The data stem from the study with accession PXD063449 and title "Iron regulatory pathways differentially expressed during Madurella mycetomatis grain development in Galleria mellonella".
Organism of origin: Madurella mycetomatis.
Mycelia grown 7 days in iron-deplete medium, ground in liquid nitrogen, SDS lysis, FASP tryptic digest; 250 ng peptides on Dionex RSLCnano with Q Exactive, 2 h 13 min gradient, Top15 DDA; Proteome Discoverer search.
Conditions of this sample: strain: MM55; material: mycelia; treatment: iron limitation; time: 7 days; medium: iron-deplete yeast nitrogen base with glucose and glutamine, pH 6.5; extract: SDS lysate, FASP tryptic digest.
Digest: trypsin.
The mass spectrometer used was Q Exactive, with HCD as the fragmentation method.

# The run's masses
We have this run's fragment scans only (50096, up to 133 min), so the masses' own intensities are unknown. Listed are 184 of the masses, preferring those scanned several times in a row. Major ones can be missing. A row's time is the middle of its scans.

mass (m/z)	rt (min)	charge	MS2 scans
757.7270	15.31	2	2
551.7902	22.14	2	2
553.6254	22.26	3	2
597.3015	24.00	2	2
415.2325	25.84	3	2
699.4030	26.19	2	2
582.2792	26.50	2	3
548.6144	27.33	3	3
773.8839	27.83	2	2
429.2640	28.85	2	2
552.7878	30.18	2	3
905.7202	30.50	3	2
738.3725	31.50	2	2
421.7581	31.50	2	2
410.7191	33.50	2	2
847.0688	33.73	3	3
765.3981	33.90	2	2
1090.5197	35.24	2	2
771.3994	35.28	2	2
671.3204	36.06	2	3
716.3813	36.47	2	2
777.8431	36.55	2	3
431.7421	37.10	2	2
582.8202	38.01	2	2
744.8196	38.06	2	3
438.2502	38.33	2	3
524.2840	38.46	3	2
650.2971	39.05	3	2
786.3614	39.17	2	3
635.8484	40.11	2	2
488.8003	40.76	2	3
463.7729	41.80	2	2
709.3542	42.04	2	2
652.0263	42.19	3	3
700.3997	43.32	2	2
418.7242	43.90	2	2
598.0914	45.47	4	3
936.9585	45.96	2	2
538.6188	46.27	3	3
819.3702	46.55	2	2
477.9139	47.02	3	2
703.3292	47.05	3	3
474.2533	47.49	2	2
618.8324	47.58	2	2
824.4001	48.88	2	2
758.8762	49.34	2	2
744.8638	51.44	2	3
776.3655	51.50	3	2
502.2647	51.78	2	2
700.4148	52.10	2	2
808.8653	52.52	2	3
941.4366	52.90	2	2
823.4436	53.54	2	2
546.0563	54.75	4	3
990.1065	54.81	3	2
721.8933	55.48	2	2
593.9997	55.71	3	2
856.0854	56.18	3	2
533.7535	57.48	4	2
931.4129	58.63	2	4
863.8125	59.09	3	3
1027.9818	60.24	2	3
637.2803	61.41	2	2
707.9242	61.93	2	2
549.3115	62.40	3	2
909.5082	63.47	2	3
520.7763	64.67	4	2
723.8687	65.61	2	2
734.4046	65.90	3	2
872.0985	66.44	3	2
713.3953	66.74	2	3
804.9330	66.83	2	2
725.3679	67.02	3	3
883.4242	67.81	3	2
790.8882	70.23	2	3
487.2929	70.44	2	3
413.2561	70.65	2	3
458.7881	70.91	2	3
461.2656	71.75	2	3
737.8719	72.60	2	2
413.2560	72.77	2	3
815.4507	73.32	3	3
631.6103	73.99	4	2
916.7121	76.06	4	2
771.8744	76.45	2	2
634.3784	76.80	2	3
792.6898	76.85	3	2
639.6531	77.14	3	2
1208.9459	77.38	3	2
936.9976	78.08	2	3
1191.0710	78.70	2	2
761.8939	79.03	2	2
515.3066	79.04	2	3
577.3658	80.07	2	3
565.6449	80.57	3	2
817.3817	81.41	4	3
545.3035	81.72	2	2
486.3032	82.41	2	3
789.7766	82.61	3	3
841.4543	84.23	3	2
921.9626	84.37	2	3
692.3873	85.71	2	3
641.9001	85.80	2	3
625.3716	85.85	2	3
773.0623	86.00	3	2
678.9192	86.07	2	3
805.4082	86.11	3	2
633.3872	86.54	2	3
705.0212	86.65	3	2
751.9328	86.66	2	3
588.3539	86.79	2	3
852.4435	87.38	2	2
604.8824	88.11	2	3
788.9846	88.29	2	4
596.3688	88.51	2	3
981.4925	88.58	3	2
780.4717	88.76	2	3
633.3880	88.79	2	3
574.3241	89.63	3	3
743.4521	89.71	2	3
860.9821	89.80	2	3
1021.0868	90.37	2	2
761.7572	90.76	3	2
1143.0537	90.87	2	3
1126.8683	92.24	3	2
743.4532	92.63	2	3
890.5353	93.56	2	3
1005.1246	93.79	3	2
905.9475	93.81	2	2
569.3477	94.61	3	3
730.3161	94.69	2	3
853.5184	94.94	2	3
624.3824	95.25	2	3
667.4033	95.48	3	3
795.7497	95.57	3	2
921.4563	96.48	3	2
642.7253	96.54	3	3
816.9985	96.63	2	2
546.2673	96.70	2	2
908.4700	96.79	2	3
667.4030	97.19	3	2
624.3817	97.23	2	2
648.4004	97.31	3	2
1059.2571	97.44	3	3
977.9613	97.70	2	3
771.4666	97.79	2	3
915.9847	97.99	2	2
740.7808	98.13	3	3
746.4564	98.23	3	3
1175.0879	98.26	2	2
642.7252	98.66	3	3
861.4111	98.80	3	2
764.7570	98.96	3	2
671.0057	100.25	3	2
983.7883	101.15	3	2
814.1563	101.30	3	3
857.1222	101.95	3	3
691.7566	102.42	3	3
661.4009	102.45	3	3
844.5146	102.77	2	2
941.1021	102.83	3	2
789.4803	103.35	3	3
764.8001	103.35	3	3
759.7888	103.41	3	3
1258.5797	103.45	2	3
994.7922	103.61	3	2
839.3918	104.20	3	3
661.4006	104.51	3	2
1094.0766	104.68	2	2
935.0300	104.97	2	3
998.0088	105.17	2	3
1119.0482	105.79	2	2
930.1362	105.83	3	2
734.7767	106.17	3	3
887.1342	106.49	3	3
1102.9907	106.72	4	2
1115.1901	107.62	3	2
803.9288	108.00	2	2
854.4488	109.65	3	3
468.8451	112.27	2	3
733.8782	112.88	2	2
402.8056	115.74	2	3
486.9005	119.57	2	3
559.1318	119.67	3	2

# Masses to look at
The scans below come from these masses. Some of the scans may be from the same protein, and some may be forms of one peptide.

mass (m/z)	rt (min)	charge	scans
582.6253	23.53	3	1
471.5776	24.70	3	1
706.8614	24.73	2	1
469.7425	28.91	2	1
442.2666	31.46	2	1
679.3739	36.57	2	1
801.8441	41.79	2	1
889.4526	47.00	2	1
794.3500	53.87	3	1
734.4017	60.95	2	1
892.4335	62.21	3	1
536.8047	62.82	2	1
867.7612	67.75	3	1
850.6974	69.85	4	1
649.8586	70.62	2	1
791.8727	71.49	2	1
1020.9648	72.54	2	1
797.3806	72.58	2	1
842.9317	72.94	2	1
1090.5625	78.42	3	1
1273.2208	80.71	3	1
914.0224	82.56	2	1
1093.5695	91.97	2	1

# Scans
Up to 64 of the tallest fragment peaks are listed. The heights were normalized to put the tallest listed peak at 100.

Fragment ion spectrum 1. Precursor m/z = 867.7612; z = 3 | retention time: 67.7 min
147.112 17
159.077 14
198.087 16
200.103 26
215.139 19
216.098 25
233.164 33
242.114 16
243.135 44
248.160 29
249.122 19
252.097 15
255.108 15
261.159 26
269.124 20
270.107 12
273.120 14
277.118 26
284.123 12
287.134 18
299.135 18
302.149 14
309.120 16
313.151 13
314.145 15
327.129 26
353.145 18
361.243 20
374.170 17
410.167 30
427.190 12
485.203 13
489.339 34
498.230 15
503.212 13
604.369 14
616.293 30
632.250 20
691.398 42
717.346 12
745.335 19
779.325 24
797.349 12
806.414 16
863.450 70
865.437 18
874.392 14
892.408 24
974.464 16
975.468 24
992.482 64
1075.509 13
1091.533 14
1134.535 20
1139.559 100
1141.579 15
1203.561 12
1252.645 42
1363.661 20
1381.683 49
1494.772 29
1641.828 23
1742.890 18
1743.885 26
Sequences that fit:
  GAQGTTGSQATFLELFEGDSDKITK (0.99)
From: Adenylosuccinate lyase (MMYC01_207754, A0A175VTG3)
Fragment assignments:
m/z 147.112: y1 +K
m/z 248.160: y2 +T
m/z 361.243: y3 +I
m/z 489.339: y4 +K
m/z 604.369: y5 +D
m/z 691.398: y6 +S
m/z 806.414: y7 +D
m/z 863.450: y8 +G
m/z 992.482: y9 +E
m/z 1139.559: y10 +F
m/z 1252.645: y11 +L
m/z 1381.683: y12 +E
m/z 1494.772: y13 +L
m/z 1641.828: y14 +F
m/z 1742.890: y15 +T
m/z 314.145: b4
m/z 974.464: y9-H2O
m/z 975.468: y9-NH3
m/z 1363.661: y12-H2O
m/z 498.230: b6-H2O
m/z 1203.561: b13-NH3
m/z 159.077: int. GT
m/z 198.087: int. SQ-H2O
m/z 200.103: int. AQ
m/z 215.139: int. IT
m/z 216.098: int. SQ
m/z 233.164: int. FL-CO
m/z 243.135: int. LE
m/z 249.122: int. TF
m/z 255.108: int. GSQ-H2O
m/z 261.159: int. FL
m/z 269.124: int. QGT-H2O
m/z 273.120: int. GSQ
m/z 277.118: int. FE
m/z 287.134: int. QGT
m/z 1743.885: y15 M+1

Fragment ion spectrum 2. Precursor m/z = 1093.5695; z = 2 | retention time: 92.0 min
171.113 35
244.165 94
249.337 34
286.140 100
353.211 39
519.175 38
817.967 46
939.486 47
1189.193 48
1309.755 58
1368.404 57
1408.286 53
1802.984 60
Sequences that fit:
  LGDIDLGLAQTVGEMVGGDVPK with an M+2 precursor (0.30)
From: Catalase (MMYC01_205480, A0A175W3D3), if the peptide is right
Fragment assignments:
m/z 244.165: y2 +PK
m/z 171.113: b2 +LG
m/z 286.140: b3 +D

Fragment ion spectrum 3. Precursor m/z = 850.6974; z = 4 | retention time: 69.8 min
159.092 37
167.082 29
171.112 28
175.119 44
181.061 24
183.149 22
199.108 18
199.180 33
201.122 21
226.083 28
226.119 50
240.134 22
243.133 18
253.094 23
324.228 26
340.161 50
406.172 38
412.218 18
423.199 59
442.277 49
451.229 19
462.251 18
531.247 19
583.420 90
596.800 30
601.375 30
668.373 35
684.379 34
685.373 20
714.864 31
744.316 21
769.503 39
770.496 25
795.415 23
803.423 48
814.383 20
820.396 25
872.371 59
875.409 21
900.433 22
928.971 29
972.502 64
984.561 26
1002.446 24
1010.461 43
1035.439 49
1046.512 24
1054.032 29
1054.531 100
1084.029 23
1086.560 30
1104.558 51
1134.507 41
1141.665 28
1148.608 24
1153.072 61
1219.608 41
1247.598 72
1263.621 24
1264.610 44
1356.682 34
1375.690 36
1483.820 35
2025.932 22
Sequences that fit:
  KGGAEGEDQYVIKPQNTVPSLNTSDWPLLLK with an M+2 precursor (0.90)
From: H/ACA ribonucleoprotein complex subunit CBF5 (MMYC01_200380, A0A175WHI7)
Fragment assignments:
m/z 583.420: y5
m/z 769.503: y6 +W
m/z 1483.820: y13
m/z 744.316: b8
m/z 872.371: b9 +Q
m/z 1035.439: b10 +Y
m/z 1134.507: b11 +V
m/z 1247.598: b12 +I
m/z 1375.690: b13 +K
m/z 685.373: y12-NH3++
m/z 226.119: b3-NH3
m/z 324.228: int. PLL
m/z 340.161: int. PQN
m/z 412.218: int. NTVP
m/z 159.092: imm. W

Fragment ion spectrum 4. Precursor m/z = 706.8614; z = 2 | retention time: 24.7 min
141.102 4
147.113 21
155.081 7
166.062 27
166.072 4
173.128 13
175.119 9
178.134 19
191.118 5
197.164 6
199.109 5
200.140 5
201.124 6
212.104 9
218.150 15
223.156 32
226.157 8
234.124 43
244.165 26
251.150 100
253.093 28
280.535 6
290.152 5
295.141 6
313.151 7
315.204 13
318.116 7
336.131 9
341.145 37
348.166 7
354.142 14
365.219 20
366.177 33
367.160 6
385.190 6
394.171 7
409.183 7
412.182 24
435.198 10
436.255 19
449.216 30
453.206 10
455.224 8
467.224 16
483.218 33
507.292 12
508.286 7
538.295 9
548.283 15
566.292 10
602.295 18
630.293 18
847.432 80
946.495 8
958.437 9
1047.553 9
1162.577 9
Sequences that fit:
  LHDTVPGGEAAFAK (0.99)
From: H/ACA ribonucleoprotein complex subunit CBF5 (MMYC01_200380, A0A175WHI7)
Fragment assignments:
m/z 147.113: y1 +K
m/z 218.150: y2 +A
m/z 365.219: y3 +F
m/z 436.255: y4 +A
m/z 507.292: y5 +A
m/z 847.432: y9
m/z 946.495: y10 +V
m/z 1047.553: y11 +T
m/z 1162.577: y12 +D
m/z 251.150: b2 +LH
m/z 366.177: b3 +D
m/z 467.224: b4 +T
m/z 566.292: b5 +V
m/z 200.140: y2-H2O
m/z 201.124: y2-NH3
m/z 348.166: b3-H2O
m/z 449.216: b4-H2O
m/z 548.283: b5-H2O
m/z 223.156: a2
m/z 538.295: a5
m/z 155.081: int. PG
m/z 212.104: int. PGG
m/z 253.093: int. HD
m/z 290.152: int. AAF
m/z 336.131: int. HDT-H2O
m/z 341.145: int. PGGE
m/z 354.142: int. HDT
m/z 412.182: int. PGGEA
m/z 453.206: int. HDTV
m/z 483.218: int. PGGEAA

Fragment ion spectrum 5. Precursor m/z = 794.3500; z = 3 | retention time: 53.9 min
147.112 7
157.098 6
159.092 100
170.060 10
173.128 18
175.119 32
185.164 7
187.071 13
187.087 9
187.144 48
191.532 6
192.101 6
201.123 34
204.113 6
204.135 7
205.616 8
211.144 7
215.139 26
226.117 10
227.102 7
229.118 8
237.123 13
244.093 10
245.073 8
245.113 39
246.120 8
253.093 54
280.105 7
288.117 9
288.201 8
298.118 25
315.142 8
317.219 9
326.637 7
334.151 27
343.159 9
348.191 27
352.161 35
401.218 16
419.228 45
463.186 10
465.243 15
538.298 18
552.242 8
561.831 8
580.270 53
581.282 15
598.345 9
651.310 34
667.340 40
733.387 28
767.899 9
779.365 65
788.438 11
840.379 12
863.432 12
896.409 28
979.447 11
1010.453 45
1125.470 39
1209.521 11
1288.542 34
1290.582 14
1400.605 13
Sequences that fit:
  HDVLDAQWQYDNGGDESYLR (0.99)
From: H/ACA ribonucleoprotein complex subunit CBF5 (MMYC01_200380, A0A175WHI7)
Fragment assignments:
m/z 175.119: y1 +R
m/z 288.201: y2 +L
m/z 538.298: y4 +SY
m/z 667.340: y5 +E
m/z 896.409: y8 +GGD
m/z 1010.453: y9 +N
m/z 1125.470: y10 +D
m/z 1288.542: y11 +Y
m/z 253.093: b2 +HD
m/z 352.161: b3 +V
m/z 465.243: b4 +L
m/z 580.270: b5 +D
m/z 651.310: b6 +A
m/z 779.365: b7 +Q
m/z 334.151: b3-H2O
m/z 187.071: int. DA
m/z 201.123: int. LD-CO
m/z 229.118: int. LD
m/z 159.092: imm. W

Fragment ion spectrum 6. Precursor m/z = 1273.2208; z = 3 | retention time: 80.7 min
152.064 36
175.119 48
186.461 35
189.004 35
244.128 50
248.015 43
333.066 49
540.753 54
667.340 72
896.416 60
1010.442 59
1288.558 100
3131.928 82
Sequences that fit:
  SGVMSEDDGNMVTLHDVLDAQWQYDNGGDESYLR with an M+1 precursor (0.60)
From: H/ACA ribonucleoprotein complex subunit CBF5 (MMYC01_200380, A0A175WHI7), if the peptide is right
Fragment assignments:
m/z 175.119: y1 +R
m/z 667.340: y5
m/z 896.416: y8 +GGD
m/z 1010.442: y9 +N
m/z 1288.558: y11 +YD
m/z 244.128: b3 +SGV

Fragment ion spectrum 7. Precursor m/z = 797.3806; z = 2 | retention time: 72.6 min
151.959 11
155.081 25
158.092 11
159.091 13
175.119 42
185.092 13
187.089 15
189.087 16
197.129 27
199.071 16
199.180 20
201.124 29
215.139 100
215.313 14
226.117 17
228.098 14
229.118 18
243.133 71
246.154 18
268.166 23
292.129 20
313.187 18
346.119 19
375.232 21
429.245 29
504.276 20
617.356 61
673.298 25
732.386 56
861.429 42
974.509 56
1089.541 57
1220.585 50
Sequences that fit:
  ELMMDLEDIETVR (0.99)
From: Adenylosuccinate lyase (MMYC01_207754, A0A175VTG3)
Fragment assignments:
m/z 175.119: y1 +R
m/z 375.232: y3 +TV
m/z 504.276: y4 +E
m/z 617.356: y5 +I
m/z 732.386: y6 +D
m/z 861.429: y7 +E
m/z 974.509: y8 +L
m/z 1089.541: y9 +D
m/z 1220.585: y10 +M
m/z 243.133: b2 +EL
m/z 158.092: y1-NH3
m/z 215.139: a2
m/z 201.124: int. TV
m/z 229.118: int. DL

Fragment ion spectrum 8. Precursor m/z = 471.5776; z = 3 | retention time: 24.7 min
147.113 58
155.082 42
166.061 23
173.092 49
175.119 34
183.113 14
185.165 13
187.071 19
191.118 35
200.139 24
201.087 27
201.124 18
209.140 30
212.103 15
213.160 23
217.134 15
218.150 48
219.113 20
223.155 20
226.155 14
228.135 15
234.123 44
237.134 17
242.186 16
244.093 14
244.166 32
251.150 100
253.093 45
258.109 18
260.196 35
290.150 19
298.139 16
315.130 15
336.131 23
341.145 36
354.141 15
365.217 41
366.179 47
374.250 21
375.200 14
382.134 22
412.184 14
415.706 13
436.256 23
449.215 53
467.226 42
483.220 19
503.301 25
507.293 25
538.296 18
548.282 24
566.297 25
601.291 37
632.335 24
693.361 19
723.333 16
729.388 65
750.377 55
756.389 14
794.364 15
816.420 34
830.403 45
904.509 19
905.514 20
Same neutral mass as scan 4, in a different charge state and at about the same time. Shared peaks include scan 4's b3, b4, b5, y1, y2, y3, y4 and y5.
Sequences that fit:
  LHDTVPGGEAAFAK (0.99)
From: H/ACA ribonucleoprotein complex subunit CBF5 (MMYC01_200380, A0A175WHI7)
Fragment assignments:
m/z 147.113: y1 +K
m/z 218.150: y2 +A
m/z 365.217: y3 +F
m/z 183.113: y3++
m/z 436.256: y4 +A
m/z 507.293: y5 +A
m/z 693.361: y7 +GE
m/z 750.377: y8 +G
m/z 251.150: b2 +LH
m/z 366.179: b3 +D
m/z 467.226: b4 +T
m/z 566.297: b5 +V
m/z 200.139: y2-H2O
m/z 201.124: y2-NH3
m/z 830.403: y9-NH3
m/z 415.706: y9-NH3++
m/z 449.215: b4-H2O
m/z 548.282: b5-H2O
m/z 223.155: a2
m/z 538.296: a5
m/z 212.103: int. PGG
m/z 244.093: int. GGE
m/z 258.109: int. GEA
m/z 290.150: int. AAF
m/z 315.130: int. GGEA
m/z 336.131: int. HDT-H2O
m/z 341.145: int. PGGE
m/z 354.141: int. HDT
m/z 412.184: int. PGGEA
m/z 483.220: int. PGGEAA

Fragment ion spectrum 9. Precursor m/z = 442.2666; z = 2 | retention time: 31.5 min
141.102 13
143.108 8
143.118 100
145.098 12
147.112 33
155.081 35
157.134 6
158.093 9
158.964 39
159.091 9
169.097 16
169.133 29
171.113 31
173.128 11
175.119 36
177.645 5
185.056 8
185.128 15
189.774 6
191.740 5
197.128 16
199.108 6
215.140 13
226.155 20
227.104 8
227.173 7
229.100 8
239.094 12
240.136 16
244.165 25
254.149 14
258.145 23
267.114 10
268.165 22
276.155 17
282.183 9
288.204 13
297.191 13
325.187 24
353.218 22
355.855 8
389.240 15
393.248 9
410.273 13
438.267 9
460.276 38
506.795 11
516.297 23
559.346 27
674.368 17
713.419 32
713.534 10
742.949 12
Sequences that fit:
  GLGPVALEK (0.99)
From: H/ACA ribonucleoprotein complex subunit CBF5 (MMYC01_200380, A0A175WHI7)
Fragment assignments:
m/z 147.112: y1 +K
m/z 276.155: y2 +E
m/z 389.240: y3 +L
m/z 460.276: y4 +A
m/z 559.346: y5 +V
m/z 713.419: y7 +GP
m/z 171.113: b2 +GL
m/z 325.187: b4 +GP
m/z 258.145: y2-H2O
m/z 143.118: a2
m/z 297.191: a4
m/z 254.149: int. GPV
m/z 268.165: int. LGP

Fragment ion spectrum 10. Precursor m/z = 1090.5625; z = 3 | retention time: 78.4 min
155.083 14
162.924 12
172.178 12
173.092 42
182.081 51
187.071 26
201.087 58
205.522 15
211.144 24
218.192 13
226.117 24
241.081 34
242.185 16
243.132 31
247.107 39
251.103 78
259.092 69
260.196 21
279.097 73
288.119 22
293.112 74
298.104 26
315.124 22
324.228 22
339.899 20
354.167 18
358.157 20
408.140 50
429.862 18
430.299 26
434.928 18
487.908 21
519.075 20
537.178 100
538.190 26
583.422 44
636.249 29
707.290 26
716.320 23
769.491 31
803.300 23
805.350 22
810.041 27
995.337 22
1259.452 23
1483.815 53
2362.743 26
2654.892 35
Sequences that fit:
  GGAEGEDQYVIKPQNTVPSLNTSDWPLLLK (0.60)
From: H/ACA ribonucleoprotein complex subunit CBF5 (MMYC01_200380, A0A175WHI7), if the peptide is right
Fragment assignments:
m/z 260.196: y2 +LK
m/z 583.422: y5 +PLL
m/z 769.491: y6 +W
m/z 1483.815: y13
m/z 315.124: b4
m/z 242.185: y2-H2O

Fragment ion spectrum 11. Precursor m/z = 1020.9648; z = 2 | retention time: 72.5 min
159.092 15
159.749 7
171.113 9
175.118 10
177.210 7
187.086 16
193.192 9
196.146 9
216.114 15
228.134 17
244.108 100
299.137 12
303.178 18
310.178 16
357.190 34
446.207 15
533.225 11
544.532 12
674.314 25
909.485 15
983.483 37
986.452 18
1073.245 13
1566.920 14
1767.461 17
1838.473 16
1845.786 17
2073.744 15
Sequences that fit:
  GWLVQDEDDPSNFIDYK (0.85)
From: Calcium channel YVC1 (MMYC01_203416, A0A175W977)
Fragment assignments:
m/z 310.178: y2 +YK
m/z 983.483: y8
m/z 244.108: b2 +GW
m/z 357.190: b3 +L
m/z 216.114: a2
m/z 228.134: int. VQ
m/z 299.137: int. PSN
m/z 674.314: int. PSNFID
m/z 159.092: imm. W

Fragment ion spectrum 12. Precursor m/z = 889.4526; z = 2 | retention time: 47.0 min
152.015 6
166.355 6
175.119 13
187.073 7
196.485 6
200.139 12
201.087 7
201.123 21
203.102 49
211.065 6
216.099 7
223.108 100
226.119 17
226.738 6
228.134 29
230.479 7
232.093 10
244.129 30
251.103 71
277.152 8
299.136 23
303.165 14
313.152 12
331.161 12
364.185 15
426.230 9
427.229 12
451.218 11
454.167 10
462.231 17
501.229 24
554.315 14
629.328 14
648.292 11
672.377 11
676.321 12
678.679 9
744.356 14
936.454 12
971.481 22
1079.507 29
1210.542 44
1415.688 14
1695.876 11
Sequences that fit:
  SYISSGVINLDKPSNPS (0.99)
From: H/ACA ribonucleoprotein complex subunit CBF5 (MMYC01_200380, A0A175WHI7)
Fragment assignments:
m/z 203.102: y2 +PS
m/z 501.229: y5 +PSN
m/z 629.328: y6 +K
m/z 744.356: y7 +D
m/z 971.481: y9 +NL
m/z 251.103: b2 +SY
m/z 364.185: b3 +I
m/z 451.218: b4 +S
m/z 299.136: y3-H2O
m/z 676.321: b7-H2O
m/z 223.108: a2
m/z 200.139: int. IN-CO
m/z 201.123: int. IS
m/z 228.134: int. IN
m/z 232.093: int. SSG
m/z 244.129: int. DK
m/z 277.152: int. YI
m/z 331.161: int. SSGV
m/z 427.229: int. KPSN

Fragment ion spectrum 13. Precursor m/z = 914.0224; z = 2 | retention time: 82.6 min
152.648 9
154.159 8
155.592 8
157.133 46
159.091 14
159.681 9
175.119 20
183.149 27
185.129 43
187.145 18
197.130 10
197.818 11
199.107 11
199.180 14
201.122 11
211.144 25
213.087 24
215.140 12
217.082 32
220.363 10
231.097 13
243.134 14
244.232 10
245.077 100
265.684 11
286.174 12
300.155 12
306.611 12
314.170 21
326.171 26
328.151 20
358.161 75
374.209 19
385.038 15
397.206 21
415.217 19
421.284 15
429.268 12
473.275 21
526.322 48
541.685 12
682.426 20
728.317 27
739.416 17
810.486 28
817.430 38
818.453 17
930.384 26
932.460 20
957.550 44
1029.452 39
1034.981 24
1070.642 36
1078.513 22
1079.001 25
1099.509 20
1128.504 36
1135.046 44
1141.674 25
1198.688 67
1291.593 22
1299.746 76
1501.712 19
Sequences that fit:
  ALETLTGALFQRPPLIS (0.99)
From: H/ACA ribonucleoprotein complex subunit CBF5 (MMYC01_200380, A0A175WHI7)
Fragment assignments:
m/z 429.268: y4
m/z 526.322: y5 +P
m/z 682.426: y6 +R
m/z 810.486: y7 +Q
m/z 957.550: y8 +F
m/z 1070.642: y9 +L
m/z 1141.674: y10 +A
m/z 1198.688: y11 +G
m/z 1299.746: y12 +T
m/z 185.129: b2 +AL
m/z 314.170: b3 +E
m/z 415.217: b4 +T
m/z 201.122: y2-H2O
m/z 397.206: b4-H2O
m/z 739.416: b14-H2O++
m/z 157.133: a2
m/z 286.174: a3

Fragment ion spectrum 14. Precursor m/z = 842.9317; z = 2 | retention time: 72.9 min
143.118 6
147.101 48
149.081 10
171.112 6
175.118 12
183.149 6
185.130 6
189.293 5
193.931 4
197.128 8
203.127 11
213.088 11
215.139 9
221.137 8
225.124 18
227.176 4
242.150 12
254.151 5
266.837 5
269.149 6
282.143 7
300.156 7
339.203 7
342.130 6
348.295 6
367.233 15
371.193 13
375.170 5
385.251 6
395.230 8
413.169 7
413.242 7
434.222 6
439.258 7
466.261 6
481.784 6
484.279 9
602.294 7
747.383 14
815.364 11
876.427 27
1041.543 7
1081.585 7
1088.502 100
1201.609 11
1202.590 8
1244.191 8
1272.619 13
Sequences that fit:
  ELGLAIPDEALEQMR (0.99)
From: Adenylosuccinate lyase (MMYC01_207754, A0A175VTG3)
Fragment assignments:
m/z 175.118: y1 +R
m/z 434.222: y3 +QM
m/z 747.383: y6 +ALE
m/z 876.427: y7 +E
m/z 1088.502: y9 +PD
m/z 1201.609: y10 +I
m/z 1272.619: y11 +A
m/z 300.156: b3 +ELG
m/z 413.242: b4 +L
m/z 484.279: b5 +A
m/z 225.124: b2-H2O
m/z 282.143: b3-H2O
m/z 395.230: b4-H2O
m/z 466.261: b5-H2O
m/z 215.139: a2
m/z 143.118: int. LG-CO
m/z 171.112: int. LG
m/z 185.130: int. LA
m/z 213.088: int. PD
m/z 242.150: int. GLA
m/z 342.130: int. PDE
m/z 371.193: int. LEQ
m/z 413.169: int. PDEA

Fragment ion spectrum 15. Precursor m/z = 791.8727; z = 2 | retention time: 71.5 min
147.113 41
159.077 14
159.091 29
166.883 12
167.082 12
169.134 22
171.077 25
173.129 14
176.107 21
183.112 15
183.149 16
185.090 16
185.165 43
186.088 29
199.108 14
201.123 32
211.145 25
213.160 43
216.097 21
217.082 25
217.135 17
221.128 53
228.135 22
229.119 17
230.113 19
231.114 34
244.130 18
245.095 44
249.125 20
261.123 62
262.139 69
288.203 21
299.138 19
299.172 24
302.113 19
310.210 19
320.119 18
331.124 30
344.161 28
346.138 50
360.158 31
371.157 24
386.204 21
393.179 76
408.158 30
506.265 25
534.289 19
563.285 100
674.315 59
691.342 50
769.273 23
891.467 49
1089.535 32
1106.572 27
Sequences that fit: no confident match

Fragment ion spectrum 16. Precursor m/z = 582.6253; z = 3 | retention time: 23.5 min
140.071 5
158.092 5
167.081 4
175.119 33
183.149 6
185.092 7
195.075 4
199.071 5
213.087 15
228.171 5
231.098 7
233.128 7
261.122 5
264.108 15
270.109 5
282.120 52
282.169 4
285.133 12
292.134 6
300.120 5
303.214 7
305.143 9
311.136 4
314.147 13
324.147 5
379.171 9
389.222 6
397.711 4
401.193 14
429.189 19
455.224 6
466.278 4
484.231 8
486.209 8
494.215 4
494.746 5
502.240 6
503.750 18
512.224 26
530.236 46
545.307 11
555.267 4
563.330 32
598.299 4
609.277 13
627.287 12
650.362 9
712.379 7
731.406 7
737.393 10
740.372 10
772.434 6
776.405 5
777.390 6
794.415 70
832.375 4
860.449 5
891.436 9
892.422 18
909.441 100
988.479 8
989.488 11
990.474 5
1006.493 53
Sequences that fit:
  SGHFTPIPN(deam)GSSPYKR (0.90)
From: H/ACA ribonucleoprotein complex subunit CBF5 (MMYC01_200380, A0A175WHI7)
Fragment assignments:
m/z 175.119: y1 +R
m/z 303.214: y2 +K
m/z 466.278: y3 +Y
m/z 563.330: y4 +P
m/z 282.169: y4++
m/z 650.362: y5 +S
m/z 737.393: y6 +S
m/z 794.415: y7 +G
m/z 397.711: y7++
m/z 909.441: y8 +N(deam)
m/z 455.224: y8++
m/z 1006.493: y9 +P
m/z 503.750: y9++
m/z 282.120: b3 +SGH
m/z 429.189: b4 +F
m/z 530.236: b5 +T
m/z 627.287: b6 +P
m/z 314.147: b6++
m/z 740.372: b7 +I
m/z 158.092: y1-NH3
m/z 776.405: y7-H2O
m/z 777.390: y7-NH3
m/z 891.436: y8-H2O
m/z 892.422: y8-NH3
m/z 988.479: y9-H2O
m/z 494.746: y9-H2O++
m/z 264.108: b3-H2O
m/z 512.224: b5-H2O
m/z 609.277: b6-H2O
m/z 305.143: b6-H2O++
m/z 401.193: a4
m/z 502.240: a5
m/z 712.379: a7
m/z 167.081: int. SP-H2O
m/z 185.092: int. SP
m/z 213.087: int. PN(deam)
m/z 233.128: int. PY-CO
m/z 261.122: int. PY
m/z 270.109: int. PN(deam)G
m/z 285.133: int. HF

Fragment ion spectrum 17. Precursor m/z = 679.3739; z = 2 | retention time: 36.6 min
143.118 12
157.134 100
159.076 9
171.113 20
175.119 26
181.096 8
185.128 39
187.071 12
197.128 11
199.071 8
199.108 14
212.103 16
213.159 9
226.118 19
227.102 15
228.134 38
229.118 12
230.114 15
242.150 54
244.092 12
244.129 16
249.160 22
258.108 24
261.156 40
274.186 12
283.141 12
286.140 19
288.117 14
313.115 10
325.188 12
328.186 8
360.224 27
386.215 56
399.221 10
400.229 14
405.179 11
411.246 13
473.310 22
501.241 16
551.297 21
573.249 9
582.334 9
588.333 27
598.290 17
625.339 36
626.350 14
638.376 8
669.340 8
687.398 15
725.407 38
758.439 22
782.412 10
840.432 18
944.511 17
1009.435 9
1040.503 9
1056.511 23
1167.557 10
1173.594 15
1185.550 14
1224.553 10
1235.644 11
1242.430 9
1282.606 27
Sequences that fit:
  AIGATGEAVDLVNK (0.90)
From: Catalase (MMYC01_205480, A0A175W3D3)
Fragment assignments:
m/z 261.156: y2 +NK
m/z 360.224: y3 +V
m/z 473.310: y4 +L
m/z 588.333: y5 +D
m/z 687.398: y6 +V
m/z 758.439: y7 +A
m/z 944.511: y9 +GE
m/z 185.128: b2 +AI
m/z 242.150: b3 +G
m/z 244.129: y2-NH3
m/z 157.134: a2
m/z 212.103: int. GAT-H2O
m/z 230.114: int. GAT
m/z 258.108: int. GEA
m/z 286.140: int. AVD
m/z 288.117: int. TGE
m/z 328.186: int. VDL
m/z 399.221: int. AVDL

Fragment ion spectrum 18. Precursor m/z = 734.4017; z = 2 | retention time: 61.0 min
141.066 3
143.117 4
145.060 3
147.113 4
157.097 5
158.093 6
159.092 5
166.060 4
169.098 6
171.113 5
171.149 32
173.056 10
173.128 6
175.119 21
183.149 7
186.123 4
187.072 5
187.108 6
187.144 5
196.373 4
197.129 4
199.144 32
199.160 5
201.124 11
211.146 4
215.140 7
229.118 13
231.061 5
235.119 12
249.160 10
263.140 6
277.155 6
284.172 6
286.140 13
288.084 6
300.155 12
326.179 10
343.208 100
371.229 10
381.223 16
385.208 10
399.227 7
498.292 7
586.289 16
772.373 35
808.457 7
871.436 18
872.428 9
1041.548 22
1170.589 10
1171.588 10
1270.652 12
Sequences that fit:
  VVVEGLVWGADPAR (0.99)
From: Protein N-terminal and lysine N-methyltransferase EFM7 (EFM7, A0A175VRI4)
Fragment assignments:
m/z 175.119: y1 +R
m/z 343.208: y3 +PA
m/z 586.289: y6 +GAD
m/z 772.373: y7 +W
m/z 871.436: y8 +V
m/z 1041.548: y10 +GL
m/z 1170.589: y11 +E
m/z 199.144: b2 +VV
m/z 158.093: y1-NH3
m/z 326.179: y3-NH3
m/z 171.149: a2
m/z 143.117: int. GL-CO
m/z 169.098: int. PA
m/z 171.113: int. GL
m/z 187.072: int. EG
m/z 201.124: int. VE-CO
m/z 229.118: int. VE
m/z 286.140: int. VEG
m/z 300.155: int. EGL
m/z 385.208: int. VVEG
m/z 159.092: imm. W
m/z 1171.588: y11 M+1

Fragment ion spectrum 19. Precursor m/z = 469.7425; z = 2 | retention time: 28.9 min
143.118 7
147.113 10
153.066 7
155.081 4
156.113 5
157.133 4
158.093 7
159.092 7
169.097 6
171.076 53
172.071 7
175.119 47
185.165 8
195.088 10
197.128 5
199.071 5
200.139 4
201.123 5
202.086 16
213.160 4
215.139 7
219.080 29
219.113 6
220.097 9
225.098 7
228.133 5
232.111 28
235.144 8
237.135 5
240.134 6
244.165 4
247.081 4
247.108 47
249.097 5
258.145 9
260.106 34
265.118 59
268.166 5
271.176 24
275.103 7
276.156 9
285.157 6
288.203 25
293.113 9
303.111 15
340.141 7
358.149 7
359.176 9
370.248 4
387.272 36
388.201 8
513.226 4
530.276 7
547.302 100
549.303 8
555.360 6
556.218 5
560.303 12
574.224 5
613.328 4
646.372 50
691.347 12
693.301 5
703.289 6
Sequences that fit:
  EYVC(cam)VIR (0.99)
From: H/ACA ribonucleoprotein complex subunit CBF5 (MMYC01_200380, A0A175WHI7)
Fragment assignments:
m/z 175.119: y1 +R
m/z 288.203: y2 +I
m/z 387.272: y3 +V
m/z 547.302: y4 +C(cam)
m/z 646.372: y5 +V
m/z 293.113: b2 +EY
m/z 158.093: y1-NH3
m/z 271.176: y2-NH3
m/z 370.248: y3-NH3
m/z 530.276: y4-NH3
m/z 275.103: b2-H2O
m/z 265.118: a2
m/z 185.165: int. VI-CO
m/z 213.160: int. VI
m/z 232.111: int. VC(cam)-CO
m/z 260.106: int. VC(cam)
m/z 359.176: int. VC(cam)V

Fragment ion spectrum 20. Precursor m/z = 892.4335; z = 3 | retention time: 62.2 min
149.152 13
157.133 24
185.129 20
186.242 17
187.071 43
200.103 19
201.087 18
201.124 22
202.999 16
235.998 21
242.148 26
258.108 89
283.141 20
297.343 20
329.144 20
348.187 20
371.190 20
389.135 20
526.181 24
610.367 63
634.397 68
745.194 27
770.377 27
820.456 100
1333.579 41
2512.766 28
Sequences that fit:
  GEAIAIGIAQMSTVEMSTC(cam)DHGVVAK (0.60)
From: H/ACA ribonucleoprotein complex subunit CBF5 (MMYC01_200380, A0A175WHI7), if the peptide is right
Fragment assignments:
m/z 610.367: y6
m/z 1333.579: y12
m/z 187.071: b2 +GE
m/z 258.108: b3 +A
m/z 371.190: b4 +I
m/z 201.124: y2-NH3
m/z 242.148: int. AIG

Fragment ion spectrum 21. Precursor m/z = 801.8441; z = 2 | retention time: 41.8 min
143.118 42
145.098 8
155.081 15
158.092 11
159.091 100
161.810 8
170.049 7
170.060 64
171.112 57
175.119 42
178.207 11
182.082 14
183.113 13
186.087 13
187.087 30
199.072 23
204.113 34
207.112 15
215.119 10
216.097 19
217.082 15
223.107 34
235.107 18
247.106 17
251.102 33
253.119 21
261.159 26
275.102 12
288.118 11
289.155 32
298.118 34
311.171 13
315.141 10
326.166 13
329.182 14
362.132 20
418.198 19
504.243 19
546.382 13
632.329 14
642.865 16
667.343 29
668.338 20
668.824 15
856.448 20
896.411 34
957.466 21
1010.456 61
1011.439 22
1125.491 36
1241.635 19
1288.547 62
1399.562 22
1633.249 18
Relative to scan 5, the neutral mass is about 778.35 Da lighter. The peaks in common include scan 5's y1, y5, y8, y9, y10 and y11.
Sequences that fit:
  WQYDNGGDESYLR (0.99)
From: H/ACA ribonucleoprotein complex subunit CBF5 (MMYC01_200380, A0A175WHI7)
Fragment assignments:
m/z 175.119: y1 +R
m/z 667.343: y5
m/z 896.411: y8 +GGD
m/z 1010.456: y9 +N
m/z 1125.491: y10 +D
m/z 1288.547: y11 +Y
m/z 315.141: b2 +WQ
m/z 158.092: y1-NH3
m/z 1399.562: y12-NH3
m/z 298.118: b2-NH3
m/z 159.091: imm. W

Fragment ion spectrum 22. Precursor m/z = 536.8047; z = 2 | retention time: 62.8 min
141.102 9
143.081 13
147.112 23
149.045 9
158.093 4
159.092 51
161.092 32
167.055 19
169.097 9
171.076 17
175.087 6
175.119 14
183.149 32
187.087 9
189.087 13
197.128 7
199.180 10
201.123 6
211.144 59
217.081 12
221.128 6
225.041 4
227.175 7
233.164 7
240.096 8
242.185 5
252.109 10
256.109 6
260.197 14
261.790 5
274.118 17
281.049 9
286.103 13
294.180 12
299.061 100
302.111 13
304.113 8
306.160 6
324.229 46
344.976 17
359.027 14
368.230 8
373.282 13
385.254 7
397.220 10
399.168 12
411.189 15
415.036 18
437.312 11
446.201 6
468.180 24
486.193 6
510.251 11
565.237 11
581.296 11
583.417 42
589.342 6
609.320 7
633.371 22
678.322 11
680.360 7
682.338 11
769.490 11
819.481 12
Sequences that fit:
  TSDWPLLLK (0.99)
From: H/ACA ribonucleoprotein complex subunit CBF5 (MMYC01_200380, A0A175WHI7)
Fragment assignments:
m/z 147.112: y1 +K
m/z 260.197: y2 +L
m/z 373.282: y3 +L
m/z 583.417: y5 +PL
m/z 769.490: y6 +W
m/z 385.254: y6++
m/z 189.087: b2 +TS
m/z 304.113: b3 +D
m/z 242.185: y2-H2O
m/z 171.076: b2-H2O
m/z 286.103: b3-H2O
m/z 161.092: a2
m/z 324.229: int. PLL
m/z 397.220: int. WPL
m/z 399.168: int. DWP
m/z 437.312: int. PLLL
m/z 159.092: imm. W

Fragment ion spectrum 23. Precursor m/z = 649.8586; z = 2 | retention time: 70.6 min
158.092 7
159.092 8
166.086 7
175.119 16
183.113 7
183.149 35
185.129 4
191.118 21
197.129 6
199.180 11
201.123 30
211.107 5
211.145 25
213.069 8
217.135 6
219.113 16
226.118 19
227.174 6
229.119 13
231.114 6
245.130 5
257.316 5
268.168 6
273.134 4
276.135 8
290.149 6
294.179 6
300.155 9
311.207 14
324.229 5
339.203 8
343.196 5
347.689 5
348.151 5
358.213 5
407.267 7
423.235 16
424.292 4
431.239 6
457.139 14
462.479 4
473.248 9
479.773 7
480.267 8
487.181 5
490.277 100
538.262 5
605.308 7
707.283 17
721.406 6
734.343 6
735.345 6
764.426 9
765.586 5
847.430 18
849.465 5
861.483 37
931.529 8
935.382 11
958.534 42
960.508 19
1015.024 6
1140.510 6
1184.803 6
Sequences that fit:
  AGPLLLEDPFAR (0.99)
From: Catalase (MMYC01_205480, A0A175W3D3)
Fragment assignments:
m/z 175.119: y1 +R
m/z 490.277: y4 +PFA
m/z 605.308: y5 +D
m/z 734.343: y6 +E
m/z 847.430: y7 +L
m/z 960.508: y8 +L
m/z 226.118: b3 +AGP
m/z 339.203: b4 +L
m/z 158.092: y1-NH3
m/z 473.248: y4-NH3
m/z 311.207: a4
m/z 268.168: int. GPL
m/z 324.229: int. PLL

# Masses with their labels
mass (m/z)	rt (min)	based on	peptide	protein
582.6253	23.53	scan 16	SGHFTPIPN(deam)GSSPYKR	H/ACA ribonucleoprotein complex subunit CBF5 (A0A175WHI7)
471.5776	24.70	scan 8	LHDTVPGGEAAFAK	H/ACA ribonucleoprotein complex subunit CBF5 (A0A175WHI7)
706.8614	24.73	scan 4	LHDTVPGGEAAFAK	H/ACA ribonucleoprotein complex subunit CBF5 (A0A175WHI7)
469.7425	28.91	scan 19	EYVC(cam)VIR	H/ACA ribonucleoprotein complex subunit CBF5 (A0A175WHI7)
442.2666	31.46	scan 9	GLGPVALEK	H/ACA ribonucleoprotein complex subunit CBF5 (A0A175WHI7)
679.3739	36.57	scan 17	AIGATGEAVDLVNK	Catalase (A0A175W3D3)
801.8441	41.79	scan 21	WQYDNGGDESYLR	H/ACA ribonucleoprotein complex subunit CBF5 (A0A175WHI7)
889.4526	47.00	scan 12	SYISSGVINLDKPSNPS	H/ACA ribonucleoprotein complex subunit CBF5 (A0A175WHI7)
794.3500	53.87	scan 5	HDVLDAQWQYDNGGDESYLR	H/ACA ribonucleoprotein complex subunit CBF5 (A0A175WHI7)
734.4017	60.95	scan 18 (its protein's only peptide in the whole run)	VVVEGLVWGADPAR	EFM7 (rests on one peptide)
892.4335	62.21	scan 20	GEAIAIGIAQMSTVEMSTC(cam)DHGVVAK (uncertain)	H/ACA ribonucleoprotein complex subunit CBF5 (A0A175WHI7), if the peptide is right
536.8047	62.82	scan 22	TSDWPLLLK	H/ACA ribonucleoprotein complex subunit CBF5 (A0A175WHI7)
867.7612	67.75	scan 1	GAQGTTGSQATFLELFEGDSDKITK	Adenylosuccinate lyase (A0A175VTG3)
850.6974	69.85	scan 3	KGGAEGEDQYVIKPQNTVPSLNTSDWPLLLK with an M+2 precursor	H/ACA ribonucleoprotein complex subunit CBF5 (A0A175WHI7)
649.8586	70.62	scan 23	AGPLLLEDPFAR	Catalase (A0A175W3D3)
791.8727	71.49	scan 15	unknown	-
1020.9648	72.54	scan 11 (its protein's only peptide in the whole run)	GWLVQDEDDPSNFIDYK	Calcium channel YVC1 (A0A175W977) (rests on one peptide)
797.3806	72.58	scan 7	ELMMDLEDIETVR	Adenylosuccinate lyase (A0A175VTG3)
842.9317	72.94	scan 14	ELGLAIPDEALEQMR	Adenylosuccinate lyase (A0A175VTG3)
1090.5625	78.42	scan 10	GGAEGEDQYVIKPQNTVPSLNTSDWPLLLK (uncertain)	H/ACA ribonucleoprotein complex subunit CBF5 (A0A175WHI7), if the peptide is right
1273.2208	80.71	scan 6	SGVMSEDDGNMVTLHDVLDAQWQYDNGGDESYLR with an M+1 precursor (uncertain)	H/ACA ribonucleoprotein complex subunit CBF5 (A0A175WHI7), if the peptide is right
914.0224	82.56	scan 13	ALETLTGALFQRPPLIS	H/ACA ribonucleoprotein complex subunit CBF5 (A0A175WHI7)
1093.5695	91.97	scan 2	LGDIDLGLAQTVGEMVGGDVPK with an M+2 precursor (only a guess)	Catalase (A0A175W3D3), if the peptide is right

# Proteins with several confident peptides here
- Scans 1, 7 and 14: 3 peptides of Adenylosuccinate lyase (MMYC01_207754, A0A175VTG3). These scans cover residues 54-68, 178-190 and 197-221 of its 486 residues.
- Scans 3, 4, 5, 8, 9, 12, 13, 16, 19, 21 and 22: 10 peptides of H/ACA ribonucleoprotein complex subunit CBF5 (MMYC01_200380, A0A175WHI7). These scans cover residues 10-40, 49-64, 68-84, 135-172, 249-268 and 366-374 of its 487 residues. Scans 6, 10 and 20 may belong here too.
- Scans 17 and 23: 2 peptides of Catalase (MMYC01_205480, A0A175W3D3). These scans cover residues 64-75 and 651-664 of its 736 residues. Scan 2 may belong here too.